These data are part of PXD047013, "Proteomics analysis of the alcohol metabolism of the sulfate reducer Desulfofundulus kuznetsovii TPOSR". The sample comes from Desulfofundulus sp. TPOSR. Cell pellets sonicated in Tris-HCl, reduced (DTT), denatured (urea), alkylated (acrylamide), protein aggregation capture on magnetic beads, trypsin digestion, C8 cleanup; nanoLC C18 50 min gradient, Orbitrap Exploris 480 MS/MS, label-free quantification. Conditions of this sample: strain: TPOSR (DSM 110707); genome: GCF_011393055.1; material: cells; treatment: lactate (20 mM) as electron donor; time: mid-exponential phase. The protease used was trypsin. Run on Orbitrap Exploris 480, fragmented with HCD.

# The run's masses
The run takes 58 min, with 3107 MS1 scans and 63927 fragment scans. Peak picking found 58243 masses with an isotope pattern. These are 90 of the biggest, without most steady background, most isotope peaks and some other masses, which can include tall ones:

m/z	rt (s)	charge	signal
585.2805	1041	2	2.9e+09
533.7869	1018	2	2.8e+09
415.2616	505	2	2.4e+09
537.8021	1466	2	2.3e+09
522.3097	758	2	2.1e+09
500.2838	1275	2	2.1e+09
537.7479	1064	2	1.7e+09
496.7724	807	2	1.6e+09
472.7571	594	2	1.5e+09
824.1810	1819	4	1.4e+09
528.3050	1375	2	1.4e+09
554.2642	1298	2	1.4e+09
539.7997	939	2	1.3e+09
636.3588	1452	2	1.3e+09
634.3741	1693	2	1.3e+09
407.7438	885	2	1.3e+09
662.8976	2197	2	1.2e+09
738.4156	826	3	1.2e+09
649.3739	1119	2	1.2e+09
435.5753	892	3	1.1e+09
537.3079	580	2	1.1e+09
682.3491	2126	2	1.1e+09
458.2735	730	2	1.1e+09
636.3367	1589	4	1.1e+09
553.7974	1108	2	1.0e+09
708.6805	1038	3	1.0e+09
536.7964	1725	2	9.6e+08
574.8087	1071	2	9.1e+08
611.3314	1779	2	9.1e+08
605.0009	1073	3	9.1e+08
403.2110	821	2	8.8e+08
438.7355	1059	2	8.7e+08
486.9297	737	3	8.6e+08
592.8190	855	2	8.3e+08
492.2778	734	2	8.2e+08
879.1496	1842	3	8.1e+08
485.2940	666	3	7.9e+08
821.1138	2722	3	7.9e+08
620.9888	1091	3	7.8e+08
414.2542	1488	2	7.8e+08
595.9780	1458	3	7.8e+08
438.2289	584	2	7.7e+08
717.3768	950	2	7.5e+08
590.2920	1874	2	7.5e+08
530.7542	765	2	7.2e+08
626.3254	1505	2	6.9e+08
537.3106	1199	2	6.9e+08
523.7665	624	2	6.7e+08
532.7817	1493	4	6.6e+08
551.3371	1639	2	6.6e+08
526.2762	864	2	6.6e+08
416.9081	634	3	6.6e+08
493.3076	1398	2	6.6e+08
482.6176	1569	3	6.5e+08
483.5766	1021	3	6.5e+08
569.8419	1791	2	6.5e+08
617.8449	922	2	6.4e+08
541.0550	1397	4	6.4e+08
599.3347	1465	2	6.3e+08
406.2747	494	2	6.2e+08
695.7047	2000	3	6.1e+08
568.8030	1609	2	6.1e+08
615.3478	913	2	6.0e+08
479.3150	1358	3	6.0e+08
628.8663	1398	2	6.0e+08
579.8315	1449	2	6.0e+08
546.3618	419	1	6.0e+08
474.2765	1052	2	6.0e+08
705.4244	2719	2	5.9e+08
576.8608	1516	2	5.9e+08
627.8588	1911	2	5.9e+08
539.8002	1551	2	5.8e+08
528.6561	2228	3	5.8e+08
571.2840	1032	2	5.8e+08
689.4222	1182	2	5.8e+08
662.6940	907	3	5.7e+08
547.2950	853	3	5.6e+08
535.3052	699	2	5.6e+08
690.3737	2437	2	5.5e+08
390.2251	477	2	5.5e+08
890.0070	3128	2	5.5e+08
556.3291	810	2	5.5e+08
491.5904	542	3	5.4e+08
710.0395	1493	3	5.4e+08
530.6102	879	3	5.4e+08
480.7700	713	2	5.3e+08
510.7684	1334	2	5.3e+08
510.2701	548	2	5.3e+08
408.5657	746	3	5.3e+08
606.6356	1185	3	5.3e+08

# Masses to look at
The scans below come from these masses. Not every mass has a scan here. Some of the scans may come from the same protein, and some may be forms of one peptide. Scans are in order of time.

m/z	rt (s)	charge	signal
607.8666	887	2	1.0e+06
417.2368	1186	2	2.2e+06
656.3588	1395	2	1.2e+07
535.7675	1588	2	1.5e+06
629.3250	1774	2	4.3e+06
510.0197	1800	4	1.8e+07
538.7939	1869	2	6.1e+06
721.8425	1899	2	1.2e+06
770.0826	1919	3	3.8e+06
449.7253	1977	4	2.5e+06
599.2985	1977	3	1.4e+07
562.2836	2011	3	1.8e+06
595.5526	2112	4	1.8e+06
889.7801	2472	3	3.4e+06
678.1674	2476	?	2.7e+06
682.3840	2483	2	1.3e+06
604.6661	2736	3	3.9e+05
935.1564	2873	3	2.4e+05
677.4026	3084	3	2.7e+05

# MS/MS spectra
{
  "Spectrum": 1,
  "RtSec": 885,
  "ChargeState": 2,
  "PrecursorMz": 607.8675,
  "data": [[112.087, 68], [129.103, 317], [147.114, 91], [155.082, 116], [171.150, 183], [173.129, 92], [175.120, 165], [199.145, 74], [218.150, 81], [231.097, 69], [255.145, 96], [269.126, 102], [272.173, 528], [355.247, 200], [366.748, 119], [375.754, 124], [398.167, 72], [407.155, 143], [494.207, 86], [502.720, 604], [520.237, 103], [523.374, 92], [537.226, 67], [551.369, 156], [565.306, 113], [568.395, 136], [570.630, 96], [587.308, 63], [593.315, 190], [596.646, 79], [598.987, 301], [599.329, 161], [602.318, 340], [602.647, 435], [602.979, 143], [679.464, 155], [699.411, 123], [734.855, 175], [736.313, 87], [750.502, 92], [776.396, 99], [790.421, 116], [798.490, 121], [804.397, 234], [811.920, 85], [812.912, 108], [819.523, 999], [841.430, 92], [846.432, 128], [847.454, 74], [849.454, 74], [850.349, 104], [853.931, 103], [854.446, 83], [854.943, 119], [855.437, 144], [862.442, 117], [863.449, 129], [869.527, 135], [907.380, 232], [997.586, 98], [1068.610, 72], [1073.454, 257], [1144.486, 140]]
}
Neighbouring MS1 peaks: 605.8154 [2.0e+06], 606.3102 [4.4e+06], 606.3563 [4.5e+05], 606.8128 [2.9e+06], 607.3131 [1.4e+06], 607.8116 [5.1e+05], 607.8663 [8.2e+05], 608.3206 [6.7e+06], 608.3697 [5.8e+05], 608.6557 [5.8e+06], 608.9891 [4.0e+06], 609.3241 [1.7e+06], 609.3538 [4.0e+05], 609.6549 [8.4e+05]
Peptide call: RITASLGVAQAK
Conf.: 75%
Runners-up: nothing close
Source protein: Diguanylate cyclase (GGDEF) domain-containing protein (SAMN02745219_01302, A0A1M6EW85, Desulfofundulus thermosubterraneus), if the peptide is right
Fragment assignments: 112.087 (immonium R-NH3), 129.103 (y1-H2O), 147.114 (y1), 218.150 (y2), 699.411 (b7), 798.490 (b8), 869.527 (b9), 997.586 (b10), 1068.610 (b11)

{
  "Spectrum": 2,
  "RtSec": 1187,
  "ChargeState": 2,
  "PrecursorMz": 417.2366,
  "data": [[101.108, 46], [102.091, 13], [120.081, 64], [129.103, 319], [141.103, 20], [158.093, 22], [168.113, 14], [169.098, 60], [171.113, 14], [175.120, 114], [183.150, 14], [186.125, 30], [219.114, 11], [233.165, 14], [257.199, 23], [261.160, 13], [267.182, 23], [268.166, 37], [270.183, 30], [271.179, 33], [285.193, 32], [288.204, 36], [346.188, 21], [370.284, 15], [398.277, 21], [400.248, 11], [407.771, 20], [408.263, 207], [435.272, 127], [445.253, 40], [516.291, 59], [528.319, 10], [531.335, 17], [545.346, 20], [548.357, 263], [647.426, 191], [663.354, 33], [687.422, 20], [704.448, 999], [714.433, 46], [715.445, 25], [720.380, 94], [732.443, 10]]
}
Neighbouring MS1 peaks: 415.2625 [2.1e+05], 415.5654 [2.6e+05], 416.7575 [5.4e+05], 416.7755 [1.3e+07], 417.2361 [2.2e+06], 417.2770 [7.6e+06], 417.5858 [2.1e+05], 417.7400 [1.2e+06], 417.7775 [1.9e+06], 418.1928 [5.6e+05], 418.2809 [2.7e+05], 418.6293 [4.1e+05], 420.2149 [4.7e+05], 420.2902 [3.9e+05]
Peptide call: IGFAVGNR
Conf.: 90%
Runners-up: nothing close
Source protein: Aminotransferase (SAMN02745219_00355, A0A1M6B9D4, Desulfofundulus thermosubterraneus)
Fragment assignments: 120.081 (immonium F), 158.093 (y1-NH3), 171.113 (b2), 175.120 (y1), 346.188 (y3), 445.253 (y4), 516.291 (y5), 663.354 (y6), 720.380 (y7)

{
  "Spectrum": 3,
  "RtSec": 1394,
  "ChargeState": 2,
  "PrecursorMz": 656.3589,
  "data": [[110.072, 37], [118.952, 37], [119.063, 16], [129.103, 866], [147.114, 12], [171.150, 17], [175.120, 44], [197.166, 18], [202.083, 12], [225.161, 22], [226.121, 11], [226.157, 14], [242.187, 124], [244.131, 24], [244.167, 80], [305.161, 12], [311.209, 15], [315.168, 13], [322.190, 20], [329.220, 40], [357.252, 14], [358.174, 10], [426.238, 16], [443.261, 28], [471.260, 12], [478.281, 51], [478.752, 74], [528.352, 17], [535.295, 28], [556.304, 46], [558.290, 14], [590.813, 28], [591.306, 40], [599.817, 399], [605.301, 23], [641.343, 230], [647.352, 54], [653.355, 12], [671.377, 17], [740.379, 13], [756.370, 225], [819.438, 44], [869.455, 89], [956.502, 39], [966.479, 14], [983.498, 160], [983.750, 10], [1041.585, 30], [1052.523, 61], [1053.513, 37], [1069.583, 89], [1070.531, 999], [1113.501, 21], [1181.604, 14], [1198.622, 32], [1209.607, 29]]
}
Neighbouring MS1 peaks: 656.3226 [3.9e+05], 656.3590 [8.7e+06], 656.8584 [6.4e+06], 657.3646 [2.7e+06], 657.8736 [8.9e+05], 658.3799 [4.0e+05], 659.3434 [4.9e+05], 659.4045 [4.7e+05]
Peptide call: IKSNIDYGVFR
Conf.: 99%
Runners-up: nothing close
Source protein: Aminotransferase (SAMN02745219_00355, A0A1M6B9D4, Desulfofundulus thermosubterraneus)
Fragment assignments: 175.120 (y1), 202.083 (int. SN), 225.161 (b2-NH3), 242.187 (b2), 305.161 (y2-NH3), 311.209 (b3-H2O), 315.168 (int. SNI), 322.190 (y2), 329.220 (b3), 426.238 (b4-NH3), 443.261 (b4), 478.281 (y4), 590.813 (y10-H2O^2), 591.306 (y10-NH3^2), 599.817 (y10^2), 641.343 (y5), 647.352 (precursor-H2O^2), 671.377 (b6), 756.370 (y6), 869.455 (y7), 966.479 (y8-NH3), 983.498 (y8), 1052.523 (y9-H2O), 1053.513 (y9-NH3), 1070.531 (y9), 1181.604 (y10-NH3), 1198.622 (y10)
Probable second peptide in the scan: RSDFITVHLPK, 2+, precursor 656.87. Ions: 147.114 (y1), 244.167 (y2), 357.252 (y3), 819.438 (b7), 956.502 (b8), 1069.583 (b9)

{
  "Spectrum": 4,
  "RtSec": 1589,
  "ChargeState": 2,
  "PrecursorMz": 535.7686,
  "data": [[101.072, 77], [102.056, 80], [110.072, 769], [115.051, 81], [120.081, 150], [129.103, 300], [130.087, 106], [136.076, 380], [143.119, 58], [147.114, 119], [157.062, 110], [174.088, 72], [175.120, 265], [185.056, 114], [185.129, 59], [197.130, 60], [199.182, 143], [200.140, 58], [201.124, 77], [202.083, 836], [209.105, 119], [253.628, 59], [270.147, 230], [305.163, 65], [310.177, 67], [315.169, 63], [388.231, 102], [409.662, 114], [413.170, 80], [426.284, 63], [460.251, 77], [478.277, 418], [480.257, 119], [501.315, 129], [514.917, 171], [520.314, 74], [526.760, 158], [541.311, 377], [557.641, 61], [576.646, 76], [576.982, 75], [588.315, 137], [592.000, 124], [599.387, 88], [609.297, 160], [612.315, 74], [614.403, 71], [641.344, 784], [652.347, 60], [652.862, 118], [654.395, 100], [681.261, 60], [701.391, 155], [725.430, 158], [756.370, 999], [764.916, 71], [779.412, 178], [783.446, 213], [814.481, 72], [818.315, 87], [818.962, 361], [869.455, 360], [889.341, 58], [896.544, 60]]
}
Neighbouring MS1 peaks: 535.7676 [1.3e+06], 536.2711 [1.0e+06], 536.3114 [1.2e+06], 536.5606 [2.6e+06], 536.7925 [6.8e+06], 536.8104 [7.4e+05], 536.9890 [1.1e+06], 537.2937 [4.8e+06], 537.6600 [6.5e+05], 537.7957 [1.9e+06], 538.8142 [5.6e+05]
Compared with scan 3, the neutral mass is about 241.18 Da lighter. Shared peaks include that scan's y1, y4, y5, y6 and y7. Moved by the same mass: scan 3's b4 to 202.083 (b2 here).
Peptide call: SNIDYGVFR
Conf.: 99%
Runners-up: nothing close
Source protein: Aminotransferase (SAMN02745219_00355, A0A1M6B9D4, Desulfofundulus thermosubterraneus)
Fragment assignments: 120.081 (immonium F), 136.076 (immonium Y), 174.088 (a2), 175.120 (y1), 185.056 (b2-NH3), 202.083 (b2), 305.163 (y2-NH3), 315.169 (b3), 413.170 (b4-NH3), 478.277 (y4), 526.760 (precursor-H2O^2), 641.344 (y5), 756.370 (y6), 869.455 (y7)

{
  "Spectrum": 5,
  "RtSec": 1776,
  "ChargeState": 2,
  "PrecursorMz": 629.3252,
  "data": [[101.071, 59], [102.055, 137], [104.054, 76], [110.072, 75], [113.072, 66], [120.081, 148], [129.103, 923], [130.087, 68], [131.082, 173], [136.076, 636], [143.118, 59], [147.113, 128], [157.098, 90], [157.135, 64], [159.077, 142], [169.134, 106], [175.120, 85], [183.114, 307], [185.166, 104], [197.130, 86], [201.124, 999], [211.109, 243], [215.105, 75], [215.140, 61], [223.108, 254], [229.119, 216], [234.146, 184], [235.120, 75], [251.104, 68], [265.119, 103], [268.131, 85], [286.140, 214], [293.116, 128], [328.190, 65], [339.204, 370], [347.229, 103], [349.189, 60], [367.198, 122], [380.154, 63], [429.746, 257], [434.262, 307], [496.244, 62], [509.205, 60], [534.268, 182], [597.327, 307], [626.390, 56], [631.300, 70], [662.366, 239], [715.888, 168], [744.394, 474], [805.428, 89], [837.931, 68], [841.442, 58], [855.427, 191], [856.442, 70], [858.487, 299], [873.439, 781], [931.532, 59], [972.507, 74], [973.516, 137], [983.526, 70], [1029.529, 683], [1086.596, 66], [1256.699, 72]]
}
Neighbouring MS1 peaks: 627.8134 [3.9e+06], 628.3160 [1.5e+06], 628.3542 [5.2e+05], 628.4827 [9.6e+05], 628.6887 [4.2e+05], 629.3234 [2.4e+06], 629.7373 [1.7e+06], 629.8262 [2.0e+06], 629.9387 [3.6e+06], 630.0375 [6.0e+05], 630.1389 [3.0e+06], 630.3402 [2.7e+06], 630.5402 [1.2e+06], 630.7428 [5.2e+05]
Peptide call: EVGVEFYSLSK
Conf.: 99%
Runners-up: nothing close
Source protein: Aminotransferase (SAMN02745219_00355, A0A1M6B9D4, Desulfofundulus thermosubterraneus)
Fragment assignments: 102.055 (a1), 120.081 (immonium F), 129.103 (y1-H2O), 130.087 (y1-NH3), 136.076 (immonium Y), 147.113 (y1), 157.098 (int. VG), 201.124 (a2), 211.109 (b2-H2O), 223.108 (int. YS-CO), 229.119 (b2), 234.146 (y2), 251.104 (int. YS), 268.131 (b3-H2O), 286.140 (b3), 347.229 (y3), 367.198 (b4-H2O), 434.262 (y4), 496.244 (b5-H2O), 597.327 (y5), 744.394 (y6), 855.427 (y7-H2O), 873.439 (y7), 972.507 (y8), 1029.529 (y9)

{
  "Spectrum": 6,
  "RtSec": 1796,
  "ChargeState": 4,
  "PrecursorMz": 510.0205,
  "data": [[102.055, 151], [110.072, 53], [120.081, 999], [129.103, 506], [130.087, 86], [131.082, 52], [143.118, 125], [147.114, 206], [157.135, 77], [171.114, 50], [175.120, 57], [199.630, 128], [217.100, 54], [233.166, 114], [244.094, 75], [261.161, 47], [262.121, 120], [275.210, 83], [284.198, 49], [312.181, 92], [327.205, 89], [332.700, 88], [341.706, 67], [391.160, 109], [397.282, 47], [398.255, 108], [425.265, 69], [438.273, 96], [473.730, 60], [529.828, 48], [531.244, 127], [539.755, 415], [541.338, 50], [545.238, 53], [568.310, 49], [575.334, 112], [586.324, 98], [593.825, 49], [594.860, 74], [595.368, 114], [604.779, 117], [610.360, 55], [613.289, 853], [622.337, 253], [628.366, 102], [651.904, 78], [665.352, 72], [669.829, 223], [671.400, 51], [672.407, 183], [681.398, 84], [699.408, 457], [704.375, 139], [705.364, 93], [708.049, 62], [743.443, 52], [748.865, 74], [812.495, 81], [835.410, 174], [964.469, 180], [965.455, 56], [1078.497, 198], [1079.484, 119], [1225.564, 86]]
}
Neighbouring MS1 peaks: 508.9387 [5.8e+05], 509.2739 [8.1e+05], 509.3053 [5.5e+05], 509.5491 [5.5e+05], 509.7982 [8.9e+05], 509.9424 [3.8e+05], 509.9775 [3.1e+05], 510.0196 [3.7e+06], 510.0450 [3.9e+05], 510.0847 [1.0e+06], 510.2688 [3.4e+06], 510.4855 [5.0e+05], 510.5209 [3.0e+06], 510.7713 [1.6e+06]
Peptide call: IKGLESAIFNEMEHYKK
Conf.: 99%
Runners-up: nothing close
Source protein: Aminotransferase (SAMN02745219_00355, A0A1M6B9D4, Desulfofundulus thermosubterraneus)
Fragment assignments: 102.055 (immonium E), 110.072 (immonium H), 120.081 (immonium F), 129.103 (y1-H2O), 130.087 (y1-NH3), 143.118 (int. GL-CO), 147.114 (y1), 171.114 (int. GL), 233.166 (int. IF-CO), 244.094 (int. NE), 261.161 (int. IF), 262.121 (int. FN), 275.210 (y2), 391.160 (int. FNE), 438.273 (y3), 473.730 (y7-H2O^2), 531.244 (y8-NH3^2), 539.755 (y8^2), 541.338 (b5), 575.334 (y4), 604.779 (y9-NH3^2), 610.360 (b6-H2O), 613.289 (y9^2), 628.366 (b6), 669.829 (y10^2), 681.398 (b7-H2O), 699.408 (b7), 704.375 (y5), 748.865 (y12^2), 812.495 (b8), 835.410 (y6), 964.469 (y7), 1078.497 (y8), 1225.564 (y9)

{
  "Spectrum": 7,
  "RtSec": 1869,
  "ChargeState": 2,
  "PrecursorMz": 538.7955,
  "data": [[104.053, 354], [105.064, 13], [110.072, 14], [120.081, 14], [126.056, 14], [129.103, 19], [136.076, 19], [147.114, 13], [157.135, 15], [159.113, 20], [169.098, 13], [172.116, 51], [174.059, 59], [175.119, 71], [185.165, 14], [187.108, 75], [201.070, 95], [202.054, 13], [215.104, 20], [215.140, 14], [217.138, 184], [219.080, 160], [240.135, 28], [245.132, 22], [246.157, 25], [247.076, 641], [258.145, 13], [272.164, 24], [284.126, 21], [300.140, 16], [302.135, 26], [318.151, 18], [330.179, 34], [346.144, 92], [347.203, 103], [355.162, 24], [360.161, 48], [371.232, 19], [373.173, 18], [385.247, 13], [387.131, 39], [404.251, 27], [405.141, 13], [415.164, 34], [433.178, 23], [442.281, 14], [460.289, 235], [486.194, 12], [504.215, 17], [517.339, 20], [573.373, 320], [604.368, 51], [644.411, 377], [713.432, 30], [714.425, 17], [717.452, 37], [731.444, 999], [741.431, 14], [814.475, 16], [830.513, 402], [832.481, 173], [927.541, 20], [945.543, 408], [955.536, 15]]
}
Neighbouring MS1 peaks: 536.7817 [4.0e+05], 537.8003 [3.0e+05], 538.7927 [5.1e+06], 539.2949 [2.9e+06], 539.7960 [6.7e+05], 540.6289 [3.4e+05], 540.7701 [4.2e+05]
Peptide call: no peptide assigned

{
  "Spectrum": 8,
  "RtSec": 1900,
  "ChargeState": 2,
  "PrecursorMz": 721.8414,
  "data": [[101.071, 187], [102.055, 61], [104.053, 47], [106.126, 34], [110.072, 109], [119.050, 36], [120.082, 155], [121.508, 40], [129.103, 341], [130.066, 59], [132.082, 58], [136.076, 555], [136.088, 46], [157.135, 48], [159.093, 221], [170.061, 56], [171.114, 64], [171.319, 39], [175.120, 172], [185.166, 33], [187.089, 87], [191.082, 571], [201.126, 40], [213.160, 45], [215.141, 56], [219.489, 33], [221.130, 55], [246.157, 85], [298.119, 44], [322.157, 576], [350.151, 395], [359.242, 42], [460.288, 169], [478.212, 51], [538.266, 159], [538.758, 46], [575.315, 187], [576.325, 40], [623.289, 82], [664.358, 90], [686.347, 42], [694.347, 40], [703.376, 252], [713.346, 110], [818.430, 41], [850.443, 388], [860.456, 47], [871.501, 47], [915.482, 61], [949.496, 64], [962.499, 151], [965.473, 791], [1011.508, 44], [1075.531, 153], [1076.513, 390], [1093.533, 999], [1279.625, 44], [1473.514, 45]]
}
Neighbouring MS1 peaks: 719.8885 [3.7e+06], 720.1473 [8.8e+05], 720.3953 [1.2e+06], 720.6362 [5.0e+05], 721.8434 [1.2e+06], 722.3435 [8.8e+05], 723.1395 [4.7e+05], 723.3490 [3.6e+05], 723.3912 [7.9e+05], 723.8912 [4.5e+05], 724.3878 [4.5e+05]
Peptide call: YWQDFQDTLAR
Conf.: 99%
Runners-up: nothing close
Source protein: Diguanylate cyclase (GGDEF) domain-containing protein (SAMN02745219_01302, A0A1M6EW85, Desulfofundulus thermosubterraneus)
Fragment assignments: 101.071 (immonium Q), 120.082 (immonium F), 136.076 (immonium Y), 159.093 (immonium W), 175.120 (y1), 215.141 (int. TL), 246.157 (y2), 322.157 (a2), 350.151 (b2), 359.242 (y3), 460.288 (y4), 478.212 (b3), 538.266 (y9-H2O^2), 538.758 (y9-NH3^2), 575.315 (y5), 686.347 (y6-NH3), 703.376 (y6), 850.443 (y7), 965.473 (y8), 1075.531 (y9-H2O), 1076.513 (y9-NH3), 1093.533 (y9), 1279.625 (y10)

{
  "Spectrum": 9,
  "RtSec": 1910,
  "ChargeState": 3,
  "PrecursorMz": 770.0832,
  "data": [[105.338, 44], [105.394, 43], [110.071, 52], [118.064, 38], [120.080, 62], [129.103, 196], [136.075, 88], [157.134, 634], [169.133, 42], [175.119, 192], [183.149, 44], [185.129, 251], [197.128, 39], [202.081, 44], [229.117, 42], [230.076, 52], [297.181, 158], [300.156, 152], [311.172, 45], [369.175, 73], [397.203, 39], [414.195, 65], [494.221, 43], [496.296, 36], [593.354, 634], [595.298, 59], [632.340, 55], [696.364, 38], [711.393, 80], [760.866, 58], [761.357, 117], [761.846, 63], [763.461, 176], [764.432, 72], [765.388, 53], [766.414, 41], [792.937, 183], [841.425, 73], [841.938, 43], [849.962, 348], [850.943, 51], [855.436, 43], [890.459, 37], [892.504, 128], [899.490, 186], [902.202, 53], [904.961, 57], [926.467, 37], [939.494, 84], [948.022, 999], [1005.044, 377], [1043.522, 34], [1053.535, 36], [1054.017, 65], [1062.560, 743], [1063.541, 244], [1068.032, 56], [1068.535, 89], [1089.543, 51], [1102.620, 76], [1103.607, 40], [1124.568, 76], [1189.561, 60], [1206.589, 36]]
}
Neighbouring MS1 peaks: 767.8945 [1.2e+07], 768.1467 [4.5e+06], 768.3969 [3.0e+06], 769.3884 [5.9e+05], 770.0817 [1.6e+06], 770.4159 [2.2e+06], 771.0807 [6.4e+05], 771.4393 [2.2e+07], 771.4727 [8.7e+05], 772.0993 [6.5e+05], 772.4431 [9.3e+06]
Peptide call: no confident match

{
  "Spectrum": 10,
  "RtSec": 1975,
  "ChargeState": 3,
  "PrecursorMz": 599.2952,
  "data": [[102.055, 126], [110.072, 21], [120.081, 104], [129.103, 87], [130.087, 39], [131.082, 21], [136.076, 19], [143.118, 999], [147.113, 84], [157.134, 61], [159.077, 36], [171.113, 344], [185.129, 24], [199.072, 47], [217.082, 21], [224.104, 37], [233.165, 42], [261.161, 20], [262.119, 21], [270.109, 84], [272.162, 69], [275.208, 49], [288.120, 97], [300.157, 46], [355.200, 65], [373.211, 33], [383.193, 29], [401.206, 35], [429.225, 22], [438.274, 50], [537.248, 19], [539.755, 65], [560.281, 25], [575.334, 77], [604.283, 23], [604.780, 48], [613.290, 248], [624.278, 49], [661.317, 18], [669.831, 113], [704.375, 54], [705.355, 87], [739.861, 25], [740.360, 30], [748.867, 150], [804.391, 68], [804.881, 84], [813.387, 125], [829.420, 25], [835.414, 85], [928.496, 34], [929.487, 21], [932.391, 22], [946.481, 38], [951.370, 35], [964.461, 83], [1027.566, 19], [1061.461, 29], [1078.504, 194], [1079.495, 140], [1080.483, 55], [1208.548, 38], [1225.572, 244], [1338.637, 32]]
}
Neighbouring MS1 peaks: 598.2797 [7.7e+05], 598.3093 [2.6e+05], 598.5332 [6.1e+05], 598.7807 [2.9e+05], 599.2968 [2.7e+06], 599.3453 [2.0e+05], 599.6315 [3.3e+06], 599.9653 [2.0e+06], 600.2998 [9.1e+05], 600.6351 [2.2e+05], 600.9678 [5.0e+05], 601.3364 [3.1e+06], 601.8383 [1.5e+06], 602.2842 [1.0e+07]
Compared with scan 6, this peptide measures about 241.19 Da lighter. Recurring here: that scan's y6, y7, y8, y8^2, y9, y9^2, y10^2 and y12^2. Moved by the same mass: scan 6's b5 to 300.157 (b3 here).
Peptide call: GLESAIFNEMEHYKK
Conf.: 99%
Runners-up: nothing close
Source protein: Aminotransferase (SAMN02745219_00355, A0A1M6B9D4, Desulfofundulus thermosubterraneus)
Fragment assignments: 102.055 (immonium E), 110.072 (immonium H), 120.081 (immonium F), 129.103 (y1-H2O), 130.087 (y1-NH3), 131.082 (int. SA-CO), 136.076 (immonium Y), 143.118 (a2), 147.113 (y1), 157.134 (int. AI-CO), 159.077 (int. SA), 171.113 (b2), 185.129 (int. AI), 199.072 (int. ES-H2O), 217.082 (int. ES), 233.165 (int. IF-CO), 261.161 (int. IF), 262.119 (int. FN), 270.109 (int. ESA-H2O), 272.162 (a3), 275.208 (y2), 288.120 (int. ESA), 300.157 (b3), 401.206 (int. LESA), 429.225 (int. HYK), 438.274 (y3), 539.755 (y8^2), 575.334 (y4), 604.283 (y9-H2O^2), 604.780 (y9-NH3^2), 613.290 (y9^2), 661.317 (y10-NH3^2), 669.831 (y10^2), 704.375 (y5), 705.355 (y11^2), 739.861 (y12-H2O^2), 740.360 (y12-NH3^2), 748.867 (y12^2), 804.881 (y13-NH3^2), 813.387 (y13^2), 835.414 (y6), 964.461 (y7), 1078.504 (y8), 1208.548 (y9-NH3), 1225.572 (y9)

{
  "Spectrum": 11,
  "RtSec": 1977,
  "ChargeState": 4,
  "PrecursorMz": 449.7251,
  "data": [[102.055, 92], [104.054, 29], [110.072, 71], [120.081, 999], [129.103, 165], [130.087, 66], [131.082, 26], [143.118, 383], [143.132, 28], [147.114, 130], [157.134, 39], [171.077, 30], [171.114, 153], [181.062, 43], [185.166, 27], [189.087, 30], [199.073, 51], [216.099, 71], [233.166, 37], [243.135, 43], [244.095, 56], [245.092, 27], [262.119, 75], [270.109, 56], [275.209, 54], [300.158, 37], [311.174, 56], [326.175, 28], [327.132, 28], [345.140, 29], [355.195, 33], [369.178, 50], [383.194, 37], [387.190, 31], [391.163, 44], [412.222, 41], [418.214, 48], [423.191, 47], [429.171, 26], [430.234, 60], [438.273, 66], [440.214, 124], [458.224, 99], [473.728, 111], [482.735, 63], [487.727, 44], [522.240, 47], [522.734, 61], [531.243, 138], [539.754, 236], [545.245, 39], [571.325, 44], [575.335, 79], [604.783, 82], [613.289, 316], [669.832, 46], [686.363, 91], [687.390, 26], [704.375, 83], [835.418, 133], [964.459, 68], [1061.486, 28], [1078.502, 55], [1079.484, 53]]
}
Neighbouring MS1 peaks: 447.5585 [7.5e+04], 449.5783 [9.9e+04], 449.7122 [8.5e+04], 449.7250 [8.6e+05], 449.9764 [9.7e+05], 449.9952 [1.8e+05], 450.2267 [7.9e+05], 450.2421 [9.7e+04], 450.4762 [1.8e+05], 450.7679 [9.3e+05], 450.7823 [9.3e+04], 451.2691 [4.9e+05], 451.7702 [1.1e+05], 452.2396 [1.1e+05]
The same neutral mass as scan 10, at another charge and at about the same time. The peaks in common include that scan's y4, y5, y6, y7, y8, y8^2, y9^2 and y10^2.
Peptide call: GLESAIFNEMEHYKK
Conf.: 99%
Runners-up: nothing close
Source protein: Aminotransferase (SAMN02745219_00355, A0A1M6B9D4, Desulfofundulus thermosubterraneus)
Fragment assignments: 102.055 (immonium E), 104.054 (immonium M), 110.072 (immonium H), 120.081 (immonium F), 129.103 (y1-H2O), 130.087 (y1-NH3), 143.118 (a2), 147.114 (y1), 171.114 (b2), 216.099 (int. NE-CO), 243.135 (int. LE), 244.095 (int. NE), 262.119 (int. FN), 275.209 (y2), 300.158 (b3), 369.178 (b4-H2O), 387.190 (b4), 391.163 (int. FNE), 418.214 (y6^2), 430.234 (a5), 438.273 (y3), 440.214 (b5-H2O), 458.224 (b5), 473.728 (y7-H2O^2), 482.735 (y7^2), 531.243 (y8-NH3^2), 539.754 (y8^2), 575.335 (y4), 604.783 (y9-NH3^2), 613.289 (y9^2), 669.832 (y10^2), 686.363 (y5-H2O), 704.375 (y5), 835.418 (y6), 964.459 (y7), 1061.486 (y8-NH3), 1078.502 (y8)

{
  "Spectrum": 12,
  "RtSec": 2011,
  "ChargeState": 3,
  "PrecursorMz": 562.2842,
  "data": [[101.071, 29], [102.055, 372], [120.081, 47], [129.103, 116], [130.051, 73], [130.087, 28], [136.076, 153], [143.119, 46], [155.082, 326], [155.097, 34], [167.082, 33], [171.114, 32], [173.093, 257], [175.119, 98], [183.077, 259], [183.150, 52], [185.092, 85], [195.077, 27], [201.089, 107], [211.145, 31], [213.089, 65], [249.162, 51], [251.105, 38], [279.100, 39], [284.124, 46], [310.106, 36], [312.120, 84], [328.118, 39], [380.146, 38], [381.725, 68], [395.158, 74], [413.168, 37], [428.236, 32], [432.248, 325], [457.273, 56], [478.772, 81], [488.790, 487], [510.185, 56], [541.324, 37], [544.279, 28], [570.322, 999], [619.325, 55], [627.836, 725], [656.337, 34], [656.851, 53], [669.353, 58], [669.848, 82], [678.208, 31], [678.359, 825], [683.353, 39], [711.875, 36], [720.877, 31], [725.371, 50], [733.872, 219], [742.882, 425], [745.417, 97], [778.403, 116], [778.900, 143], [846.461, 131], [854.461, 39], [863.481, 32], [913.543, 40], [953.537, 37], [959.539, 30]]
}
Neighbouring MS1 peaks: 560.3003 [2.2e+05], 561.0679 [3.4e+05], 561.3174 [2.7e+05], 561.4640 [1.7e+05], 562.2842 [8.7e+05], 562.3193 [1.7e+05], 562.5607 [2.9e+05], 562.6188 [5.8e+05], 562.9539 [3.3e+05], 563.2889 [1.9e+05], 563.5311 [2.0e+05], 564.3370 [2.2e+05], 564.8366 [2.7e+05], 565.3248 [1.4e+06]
Peptide call: unknown

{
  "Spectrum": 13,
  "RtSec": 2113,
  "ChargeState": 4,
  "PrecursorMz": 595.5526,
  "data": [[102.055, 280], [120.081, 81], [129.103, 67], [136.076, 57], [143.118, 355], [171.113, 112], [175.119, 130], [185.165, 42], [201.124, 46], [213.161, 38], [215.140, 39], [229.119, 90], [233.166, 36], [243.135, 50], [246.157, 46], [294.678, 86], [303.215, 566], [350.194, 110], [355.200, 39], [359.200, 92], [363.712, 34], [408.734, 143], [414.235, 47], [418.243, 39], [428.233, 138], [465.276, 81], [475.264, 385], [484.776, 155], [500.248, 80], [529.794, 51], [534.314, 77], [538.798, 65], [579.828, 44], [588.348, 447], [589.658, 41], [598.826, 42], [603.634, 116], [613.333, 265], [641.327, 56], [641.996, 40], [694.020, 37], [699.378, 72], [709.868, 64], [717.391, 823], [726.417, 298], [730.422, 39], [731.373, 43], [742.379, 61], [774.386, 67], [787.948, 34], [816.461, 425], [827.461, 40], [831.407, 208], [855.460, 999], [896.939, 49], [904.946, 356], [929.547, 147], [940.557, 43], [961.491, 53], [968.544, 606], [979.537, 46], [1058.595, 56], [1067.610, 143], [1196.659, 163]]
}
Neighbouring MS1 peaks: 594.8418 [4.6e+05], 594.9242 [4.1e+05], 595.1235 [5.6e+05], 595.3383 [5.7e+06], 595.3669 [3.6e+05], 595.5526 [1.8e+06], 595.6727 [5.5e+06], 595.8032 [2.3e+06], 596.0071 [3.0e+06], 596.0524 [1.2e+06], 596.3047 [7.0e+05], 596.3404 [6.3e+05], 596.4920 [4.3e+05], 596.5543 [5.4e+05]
Compared with scan 11, this peptide measures about 583.31 Da heavier. Recurring here: scan 11's b2. Moved by the same mass, divided by the ion's charge: that scan's y1 to 730.422 (y6 here), y6^2 to 709.868 (y11^2 here), y7^2 to 774.386 (y12^2 here), y8^2 to 831.407 (y13^2 here), y9^2 to 904.946 (y14^2 here).
Peptide call: GLESAIFNEMEHYKKQVEAR
Conf.: 99%
Runners-up: nothing close
Source protein: Aminotransferase (SAMN02745219_00355, A0A1M6B9D4, Desulfofundulus thermosubterraneus)
Fragment assignments: 102.055 (immonium E), 120.081 (immonium F), 136.076 (immonium Y), 143.118 (a2), 171.113 (b2), 175.119 (y1), 246.157 (y2), 579.828 (y9^2), 603.634 (y14^3), 641.327 (y15^3), 694.020 (y17^3), 709.868 (y11^2), 730.422 (y6), 774.386 (y12^2), 831.407 (y13^2), 904.946 (y14^2), 961.491 (y15^2)
Probable second peptide in the scan: LRDDLLELVELGDKR, 3+, precursor 595.34. Ions: 303.215 (y2), 418.243 (y3), 475.264 (y4), 500.248 (b4), 588.348 (y5), 613.333 (b5), 717.391 (y6), 726.417 (b6), 816.461 (y7), 855.460 (b7), 929.547 (y8), 968.544 (b8), 1058.595 (y9), 1067.610 (b9), 1196.659 (b10)

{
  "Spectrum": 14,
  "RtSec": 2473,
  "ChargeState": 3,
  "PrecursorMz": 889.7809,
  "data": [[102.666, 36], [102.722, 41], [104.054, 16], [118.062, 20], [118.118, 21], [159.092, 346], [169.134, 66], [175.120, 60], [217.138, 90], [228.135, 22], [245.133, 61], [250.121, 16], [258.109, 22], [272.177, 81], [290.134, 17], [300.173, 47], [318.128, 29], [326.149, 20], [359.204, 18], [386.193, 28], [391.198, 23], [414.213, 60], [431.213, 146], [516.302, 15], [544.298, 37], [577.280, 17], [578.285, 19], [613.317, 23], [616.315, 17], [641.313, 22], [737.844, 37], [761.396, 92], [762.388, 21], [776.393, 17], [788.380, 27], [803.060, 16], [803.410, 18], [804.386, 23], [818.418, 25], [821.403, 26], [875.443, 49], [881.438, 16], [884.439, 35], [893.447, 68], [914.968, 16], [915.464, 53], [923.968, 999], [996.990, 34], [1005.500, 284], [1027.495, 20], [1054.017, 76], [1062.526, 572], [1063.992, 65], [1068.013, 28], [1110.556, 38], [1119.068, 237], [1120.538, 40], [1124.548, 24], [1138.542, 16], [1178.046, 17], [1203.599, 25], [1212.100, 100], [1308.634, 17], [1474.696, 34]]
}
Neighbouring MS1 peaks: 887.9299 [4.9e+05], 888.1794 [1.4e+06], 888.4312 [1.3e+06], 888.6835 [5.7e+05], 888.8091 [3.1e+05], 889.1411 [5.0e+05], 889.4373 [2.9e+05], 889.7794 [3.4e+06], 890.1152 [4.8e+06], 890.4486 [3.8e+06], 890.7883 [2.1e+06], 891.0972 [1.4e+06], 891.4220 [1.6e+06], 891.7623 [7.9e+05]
Peptide call: LMWLNYPNNPVAVSANREFFER
Conf.: 90%
Runners-up: nothing close
Source protein: Aminotransferase (SAMN02745219_00355, A0A1M6B9D4, Desulfofundulus thermosubterraneus)
Fragment assignments: 104.054 (immonium M), 159.092 (immonium W), 175.120 (y1), 217.138 (a2), 228.135 (int. LN), 245.133 (b2), 272.177 (int. WL-CO), 290.134 (int. MW-CO), 300.173 (int. WL), 318.128 (int. MW), 326.149 (int. PNN), 391.198 (int. LNY), 414.213 (int. WLN), 431.213 (b3), 516.302 (a4), 544.298 (b4), 577.280 (int. WLNY), 578.285 (y9^2), 641.313 (b5-NH3), 761.396 (y13^2), 804.386 (b6-NH3), 818.418 (y14^2), 821.403 (b6), 875.443 (y15^2), 914.968 (y16-H2O^2), 915.464 (y16-NH3^2), 923.968 (y16^2), 996.990 (y17-NH3^2), 1005.500 (y17^2), 1054.017 (y18-NH3^2), 1062.526 (y18^2), 1110.556 (y19-NH3^2), 1119.068 (y19^2), 1138.542 (y9-NH3), 1203.599 (y20-NH3^2), 1212.100 (y20^2), 1308.634 (y11-NH3)

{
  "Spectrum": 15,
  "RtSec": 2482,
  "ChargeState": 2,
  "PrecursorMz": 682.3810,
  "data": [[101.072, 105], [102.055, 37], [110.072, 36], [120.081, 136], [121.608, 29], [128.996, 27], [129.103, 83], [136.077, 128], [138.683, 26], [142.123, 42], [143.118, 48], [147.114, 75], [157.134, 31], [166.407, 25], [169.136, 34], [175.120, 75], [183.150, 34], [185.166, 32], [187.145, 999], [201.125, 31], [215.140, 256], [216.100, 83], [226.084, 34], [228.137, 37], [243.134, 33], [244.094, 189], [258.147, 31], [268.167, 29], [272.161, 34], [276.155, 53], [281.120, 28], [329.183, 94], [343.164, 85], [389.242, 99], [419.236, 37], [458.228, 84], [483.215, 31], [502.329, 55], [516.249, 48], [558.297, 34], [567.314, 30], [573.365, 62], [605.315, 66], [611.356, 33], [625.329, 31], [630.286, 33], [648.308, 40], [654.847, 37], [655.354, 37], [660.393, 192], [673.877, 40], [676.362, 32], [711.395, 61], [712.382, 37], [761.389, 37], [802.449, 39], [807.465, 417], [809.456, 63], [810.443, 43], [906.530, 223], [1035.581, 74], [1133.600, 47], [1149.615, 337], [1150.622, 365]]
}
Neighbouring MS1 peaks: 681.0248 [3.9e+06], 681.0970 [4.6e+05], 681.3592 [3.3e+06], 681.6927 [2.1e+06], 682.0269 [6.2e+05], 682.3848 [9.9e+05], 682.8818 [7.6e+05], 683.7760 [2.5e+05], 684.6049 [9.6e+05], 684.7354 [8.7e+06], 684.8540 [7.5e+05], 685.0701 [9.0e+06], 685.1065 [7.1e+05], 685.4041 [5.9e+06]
Peptide call: TINEVFSAILEK
Conf.: 99%
Runners-up: nothing close
Source protein: Diguanylate cyclase (GGDEF) domain-containing protein (SAMN02745219_01302, A0A1M6EW85, Desulfofundulus thermosubterraneus)
Fragment assignments: 102.055 (immonium E), 120.081 (immonium F), 129.103 (y1-H2O), 147.114 (y1), 187.145 (a2), 215.140 (b2), 216.100 (int. NE-CO), 226.084 (int. NE-H2O), 228.137 (int. IN), 243.134 (int. LE), 244.094 (int. NE), 258.147 (y2-H2O), 272.161 (int. SAI), 276.155 (y2), 329.183 (b3), 343.164 (int. NEV), 389.242 (y3), 458.228 (b4), 502.329 (y4), 573.365 (y5), 660.393 (y6), 673.877 (precursor-NH3^2), 807.465 (y7), 906.530 (y8), 1035.581 (y9), 1149.615 (y10), 1150.622 (y10 M+1)

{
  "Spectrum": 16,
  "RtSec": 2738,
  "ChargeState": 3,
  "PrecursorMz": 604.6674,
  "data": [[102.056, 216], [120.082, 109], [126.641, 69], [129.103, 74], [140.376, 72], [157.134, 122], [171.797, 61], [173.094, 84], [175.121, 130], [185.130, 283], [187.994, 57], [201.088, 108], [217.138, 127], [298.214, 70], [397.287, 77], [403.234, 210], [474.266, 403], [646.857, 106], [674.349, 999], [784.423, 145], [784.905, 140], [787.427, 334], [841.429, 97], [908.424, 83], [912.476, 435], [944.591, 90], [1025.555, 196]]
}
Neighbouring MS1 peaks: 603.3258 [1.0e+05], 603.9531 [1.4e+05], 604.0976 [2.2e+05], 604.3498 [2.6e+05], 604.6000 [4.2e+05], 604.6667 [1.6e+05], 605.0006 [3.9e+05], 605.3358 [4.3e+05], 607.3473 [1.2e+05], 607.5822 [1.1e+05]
Peptide call: IALVQEEELLAEAVER
Conf.: 99%
Runners-up: nothing close
Source protein: Aminotransferase (SAMN02745219_00355, A0A1M6B9D4, Desulfofundulus thermosubterraneus)
Fragment assignments: 102.056 (immonium E), 157.134 (a2), 173.094 (int. AE-CO), 175.121 (y1), 185.130 (b2), 201.088 (int. AE), 298.214 (b3), 397.287 (b4), 403.234 (y3), 474.266 (y4), 674.349 (y6), 787.427 (y7), 841.429 (y15-NH3^2), 912.476 (b8), 1025.555 (b9)

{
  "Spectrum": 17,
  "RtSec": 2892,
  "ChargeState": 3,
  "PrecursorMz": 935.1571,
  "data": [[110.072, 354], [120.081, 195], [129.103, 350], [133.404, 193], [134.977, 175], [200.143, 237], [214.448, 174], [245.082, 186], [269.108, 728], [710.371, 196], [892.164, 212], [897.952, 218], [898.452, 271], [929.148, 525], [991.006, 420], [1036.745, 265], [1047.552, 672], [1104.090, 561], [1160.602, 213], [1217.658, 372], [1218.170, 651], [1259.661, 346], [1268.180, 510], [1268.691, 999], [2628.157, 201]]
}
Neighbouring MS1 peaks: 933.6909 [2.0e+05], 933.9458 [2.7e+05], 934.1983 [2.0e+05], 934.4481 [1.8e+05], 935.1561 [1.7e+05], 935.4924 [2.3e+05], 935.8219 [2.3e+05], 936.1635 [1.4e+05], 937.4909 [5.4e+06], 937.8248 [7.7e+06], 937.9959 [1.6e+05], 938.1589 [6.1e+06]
Peptide call: MHTNLLLSVPVRYWQDFQDTLAR
Conf.: 90%
Runners-up: nothing close
Source protein: Diguanylate cyclase (GGDEF) domain-containing protein (SAMN02745219_01302, A0A1M6EW85, Desulfofundulus thermosubterraneus)
Fragment assignments: 110.072 (immonium H), 120.081 (immonium F), 269.108 (b2), 710.371 (b6), 897.952 (y14^2), 898.452 (y14^2 M+1), 929.148 (precursor-H2O^3), 991.006 (y16^2), 1047.552 (y17^2), 1104.090 (y18^2), 1217.658 (y20^2), 1218.170 (y20^2 M+1), 1259.661 (y21-NH3^2), 1268.180 (y21^2), 1268.691 (y21^2 M+1)

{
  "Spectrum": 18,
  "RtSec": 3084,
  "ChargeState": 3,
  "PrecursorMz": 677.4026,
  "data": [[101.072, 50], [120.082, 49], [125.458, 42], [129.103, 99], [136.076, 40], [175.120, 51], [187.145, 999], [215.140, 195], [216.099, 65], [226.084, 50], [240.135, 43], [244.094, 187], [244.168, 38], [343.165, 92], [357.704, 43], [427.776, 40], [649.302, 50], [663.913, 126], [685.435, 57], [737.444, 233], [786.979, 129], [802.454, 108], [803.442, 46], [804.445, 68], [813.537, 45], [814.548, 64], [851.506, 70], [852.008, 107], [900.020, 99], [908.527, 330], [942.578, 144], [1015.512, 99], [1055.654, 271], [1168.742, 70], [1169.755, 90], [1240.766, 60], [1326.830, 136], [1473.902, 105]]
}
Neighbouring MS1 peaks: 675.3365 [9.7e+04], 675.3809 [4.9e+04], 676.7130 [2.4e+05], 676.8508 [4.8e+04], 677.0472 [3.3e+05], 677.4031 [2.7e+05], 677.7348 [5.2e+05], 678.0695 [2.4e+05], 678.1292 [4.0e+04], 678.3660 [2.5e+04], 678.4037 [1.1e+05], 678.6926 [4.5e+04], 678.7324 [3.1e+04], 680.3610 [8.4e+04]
Against scan 15, this peptide measures about 666.44 Da heavier. Shared peaks include that scan's b2. Moved by the same mass: that scan's y1 to 813.537 (y7 here), y2 to 942.578 (y8 here), y4 to 1168.742 (y10 here), y6 to 1326.830 (y12 here), y7 to 1473.902 (y13 here).
Peptide call: TINEVFSAILEKNLLGLR
Conf.: 90%
Runners-up: nothing close
Source protein: Diguanylate cyclase (GGDEF) domain-containing protein (SAMN02745219_01302, A0A1M6EW85, Desulfofundulus thermosubterraneus)
Fragment assignments: 120.082 (immonium F), 175.120 (y1), 187.145 (a2), 215.140 (b2), 216.099 (int. NE-CO), 226.084 (int. NE-H2O), 244.094 (int. NE), 343.165 (int. NEV), 663.913 (y12^2), 685.435 (y6), 737.444 (y13^2), 786.979 (y14^2), 813.537 (y7), 851.506 (y15^2), 852.008 (y15^2 M+1), 900.020 (y16-NH3^2), 908.527 (y16^2), 942.578 (y8), 1055.654 (y9), 1168.742 (y10), 1169.755 (y10 M+1), 1326.830 (y12), 1473.902 (y13)

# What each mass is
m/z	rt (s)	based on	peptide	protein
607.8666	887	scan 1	RITASLGVAQAK (uncertain)	Diguanylate cyclase (GGDEF) domain-containing protein (A0A1M6EW85), if the peptide is right
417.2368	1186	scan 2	IGFAVGNR	Aminotransferase (A0A1M6B9D4)
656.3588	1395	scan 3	IKSNIDYGVFR	Aminotransferase (A0A1M6B9D4)
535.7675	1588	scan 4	SNIDYGVFR	Aminotransferase (A0A1M6B9D4)
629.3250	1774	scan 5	EVGVEFYSLSK	Aminotransferase (A0A1M6B9D4)
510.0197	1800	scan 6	IKGLESAIFNEMEHYKK	Aminotransferase (A0A1M6B9D4)
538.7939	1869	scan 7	unknown	-
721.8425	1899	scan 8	YWQDFQDTLAR	Diguanylate cyclase (GGDEF) domain-containing protein (A0A1M6EW85)
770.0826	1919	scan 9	unknown	-
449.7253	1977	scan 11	GLESAIFNEMEHYKK	Aminotransferase (A0A1M6B9D4)
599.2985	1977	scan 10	GLESAIFNEMEHYKK	Aminotransferase (A0A1M6B9D4)
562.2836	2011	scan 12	unknown	-
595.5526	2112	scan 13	GLESAIFNEMEHYKKQVEAR	Aminotransferase (A0A1M6B9D4)
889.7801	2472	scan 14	LMWLNYPNNPVAVSANREFFER	Aminotransferase (A0A1M6B9D4)
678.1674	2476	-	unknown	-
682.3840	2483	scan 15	TINEVFSAILEK	Diguanylate cyclase (GGDEF) domain-containing protein (A0A1M6EW85)
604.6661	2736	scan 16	IALVQEEELLAEAVER	Aminotransferase (A0A1M6B9D4)
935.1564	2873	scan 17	MHTNLLLSVPVRYWQDFQDTLAR	Diguanylate cyclase (GGDEF) domain-containing protein (A0A1M6EW85)
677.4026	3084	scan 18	TINEVFSAILEKNLLGLR	Diguanylate cyclase (GGDEF) domain-containing protein (A0A1M6EW85)

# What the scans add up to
- Scans 2, 3, 4, 5, 6, 10, 11, 13, 14 and 16: 9 peptides of Aminotransferase (SAMN02745219_00355, A0A1M6B9D4, Desulfofundulus thermosubterraneus). These scans cover residues 7-28, 167-188, 227-237, 246-253, 262-272 and 365-380 of its 388 residues.
- Scans 8, 15, 17 and 18: 4 peptides of Diguanylate cyclase (GGDEF) domain-containing protein (SAMN02745219_01302, A0A1M6EW85, Desulfofundulus thermosubterraneus). These scans cover residues 1-23 and 132-149 of its 471 residues. Scan 1 may belong here too.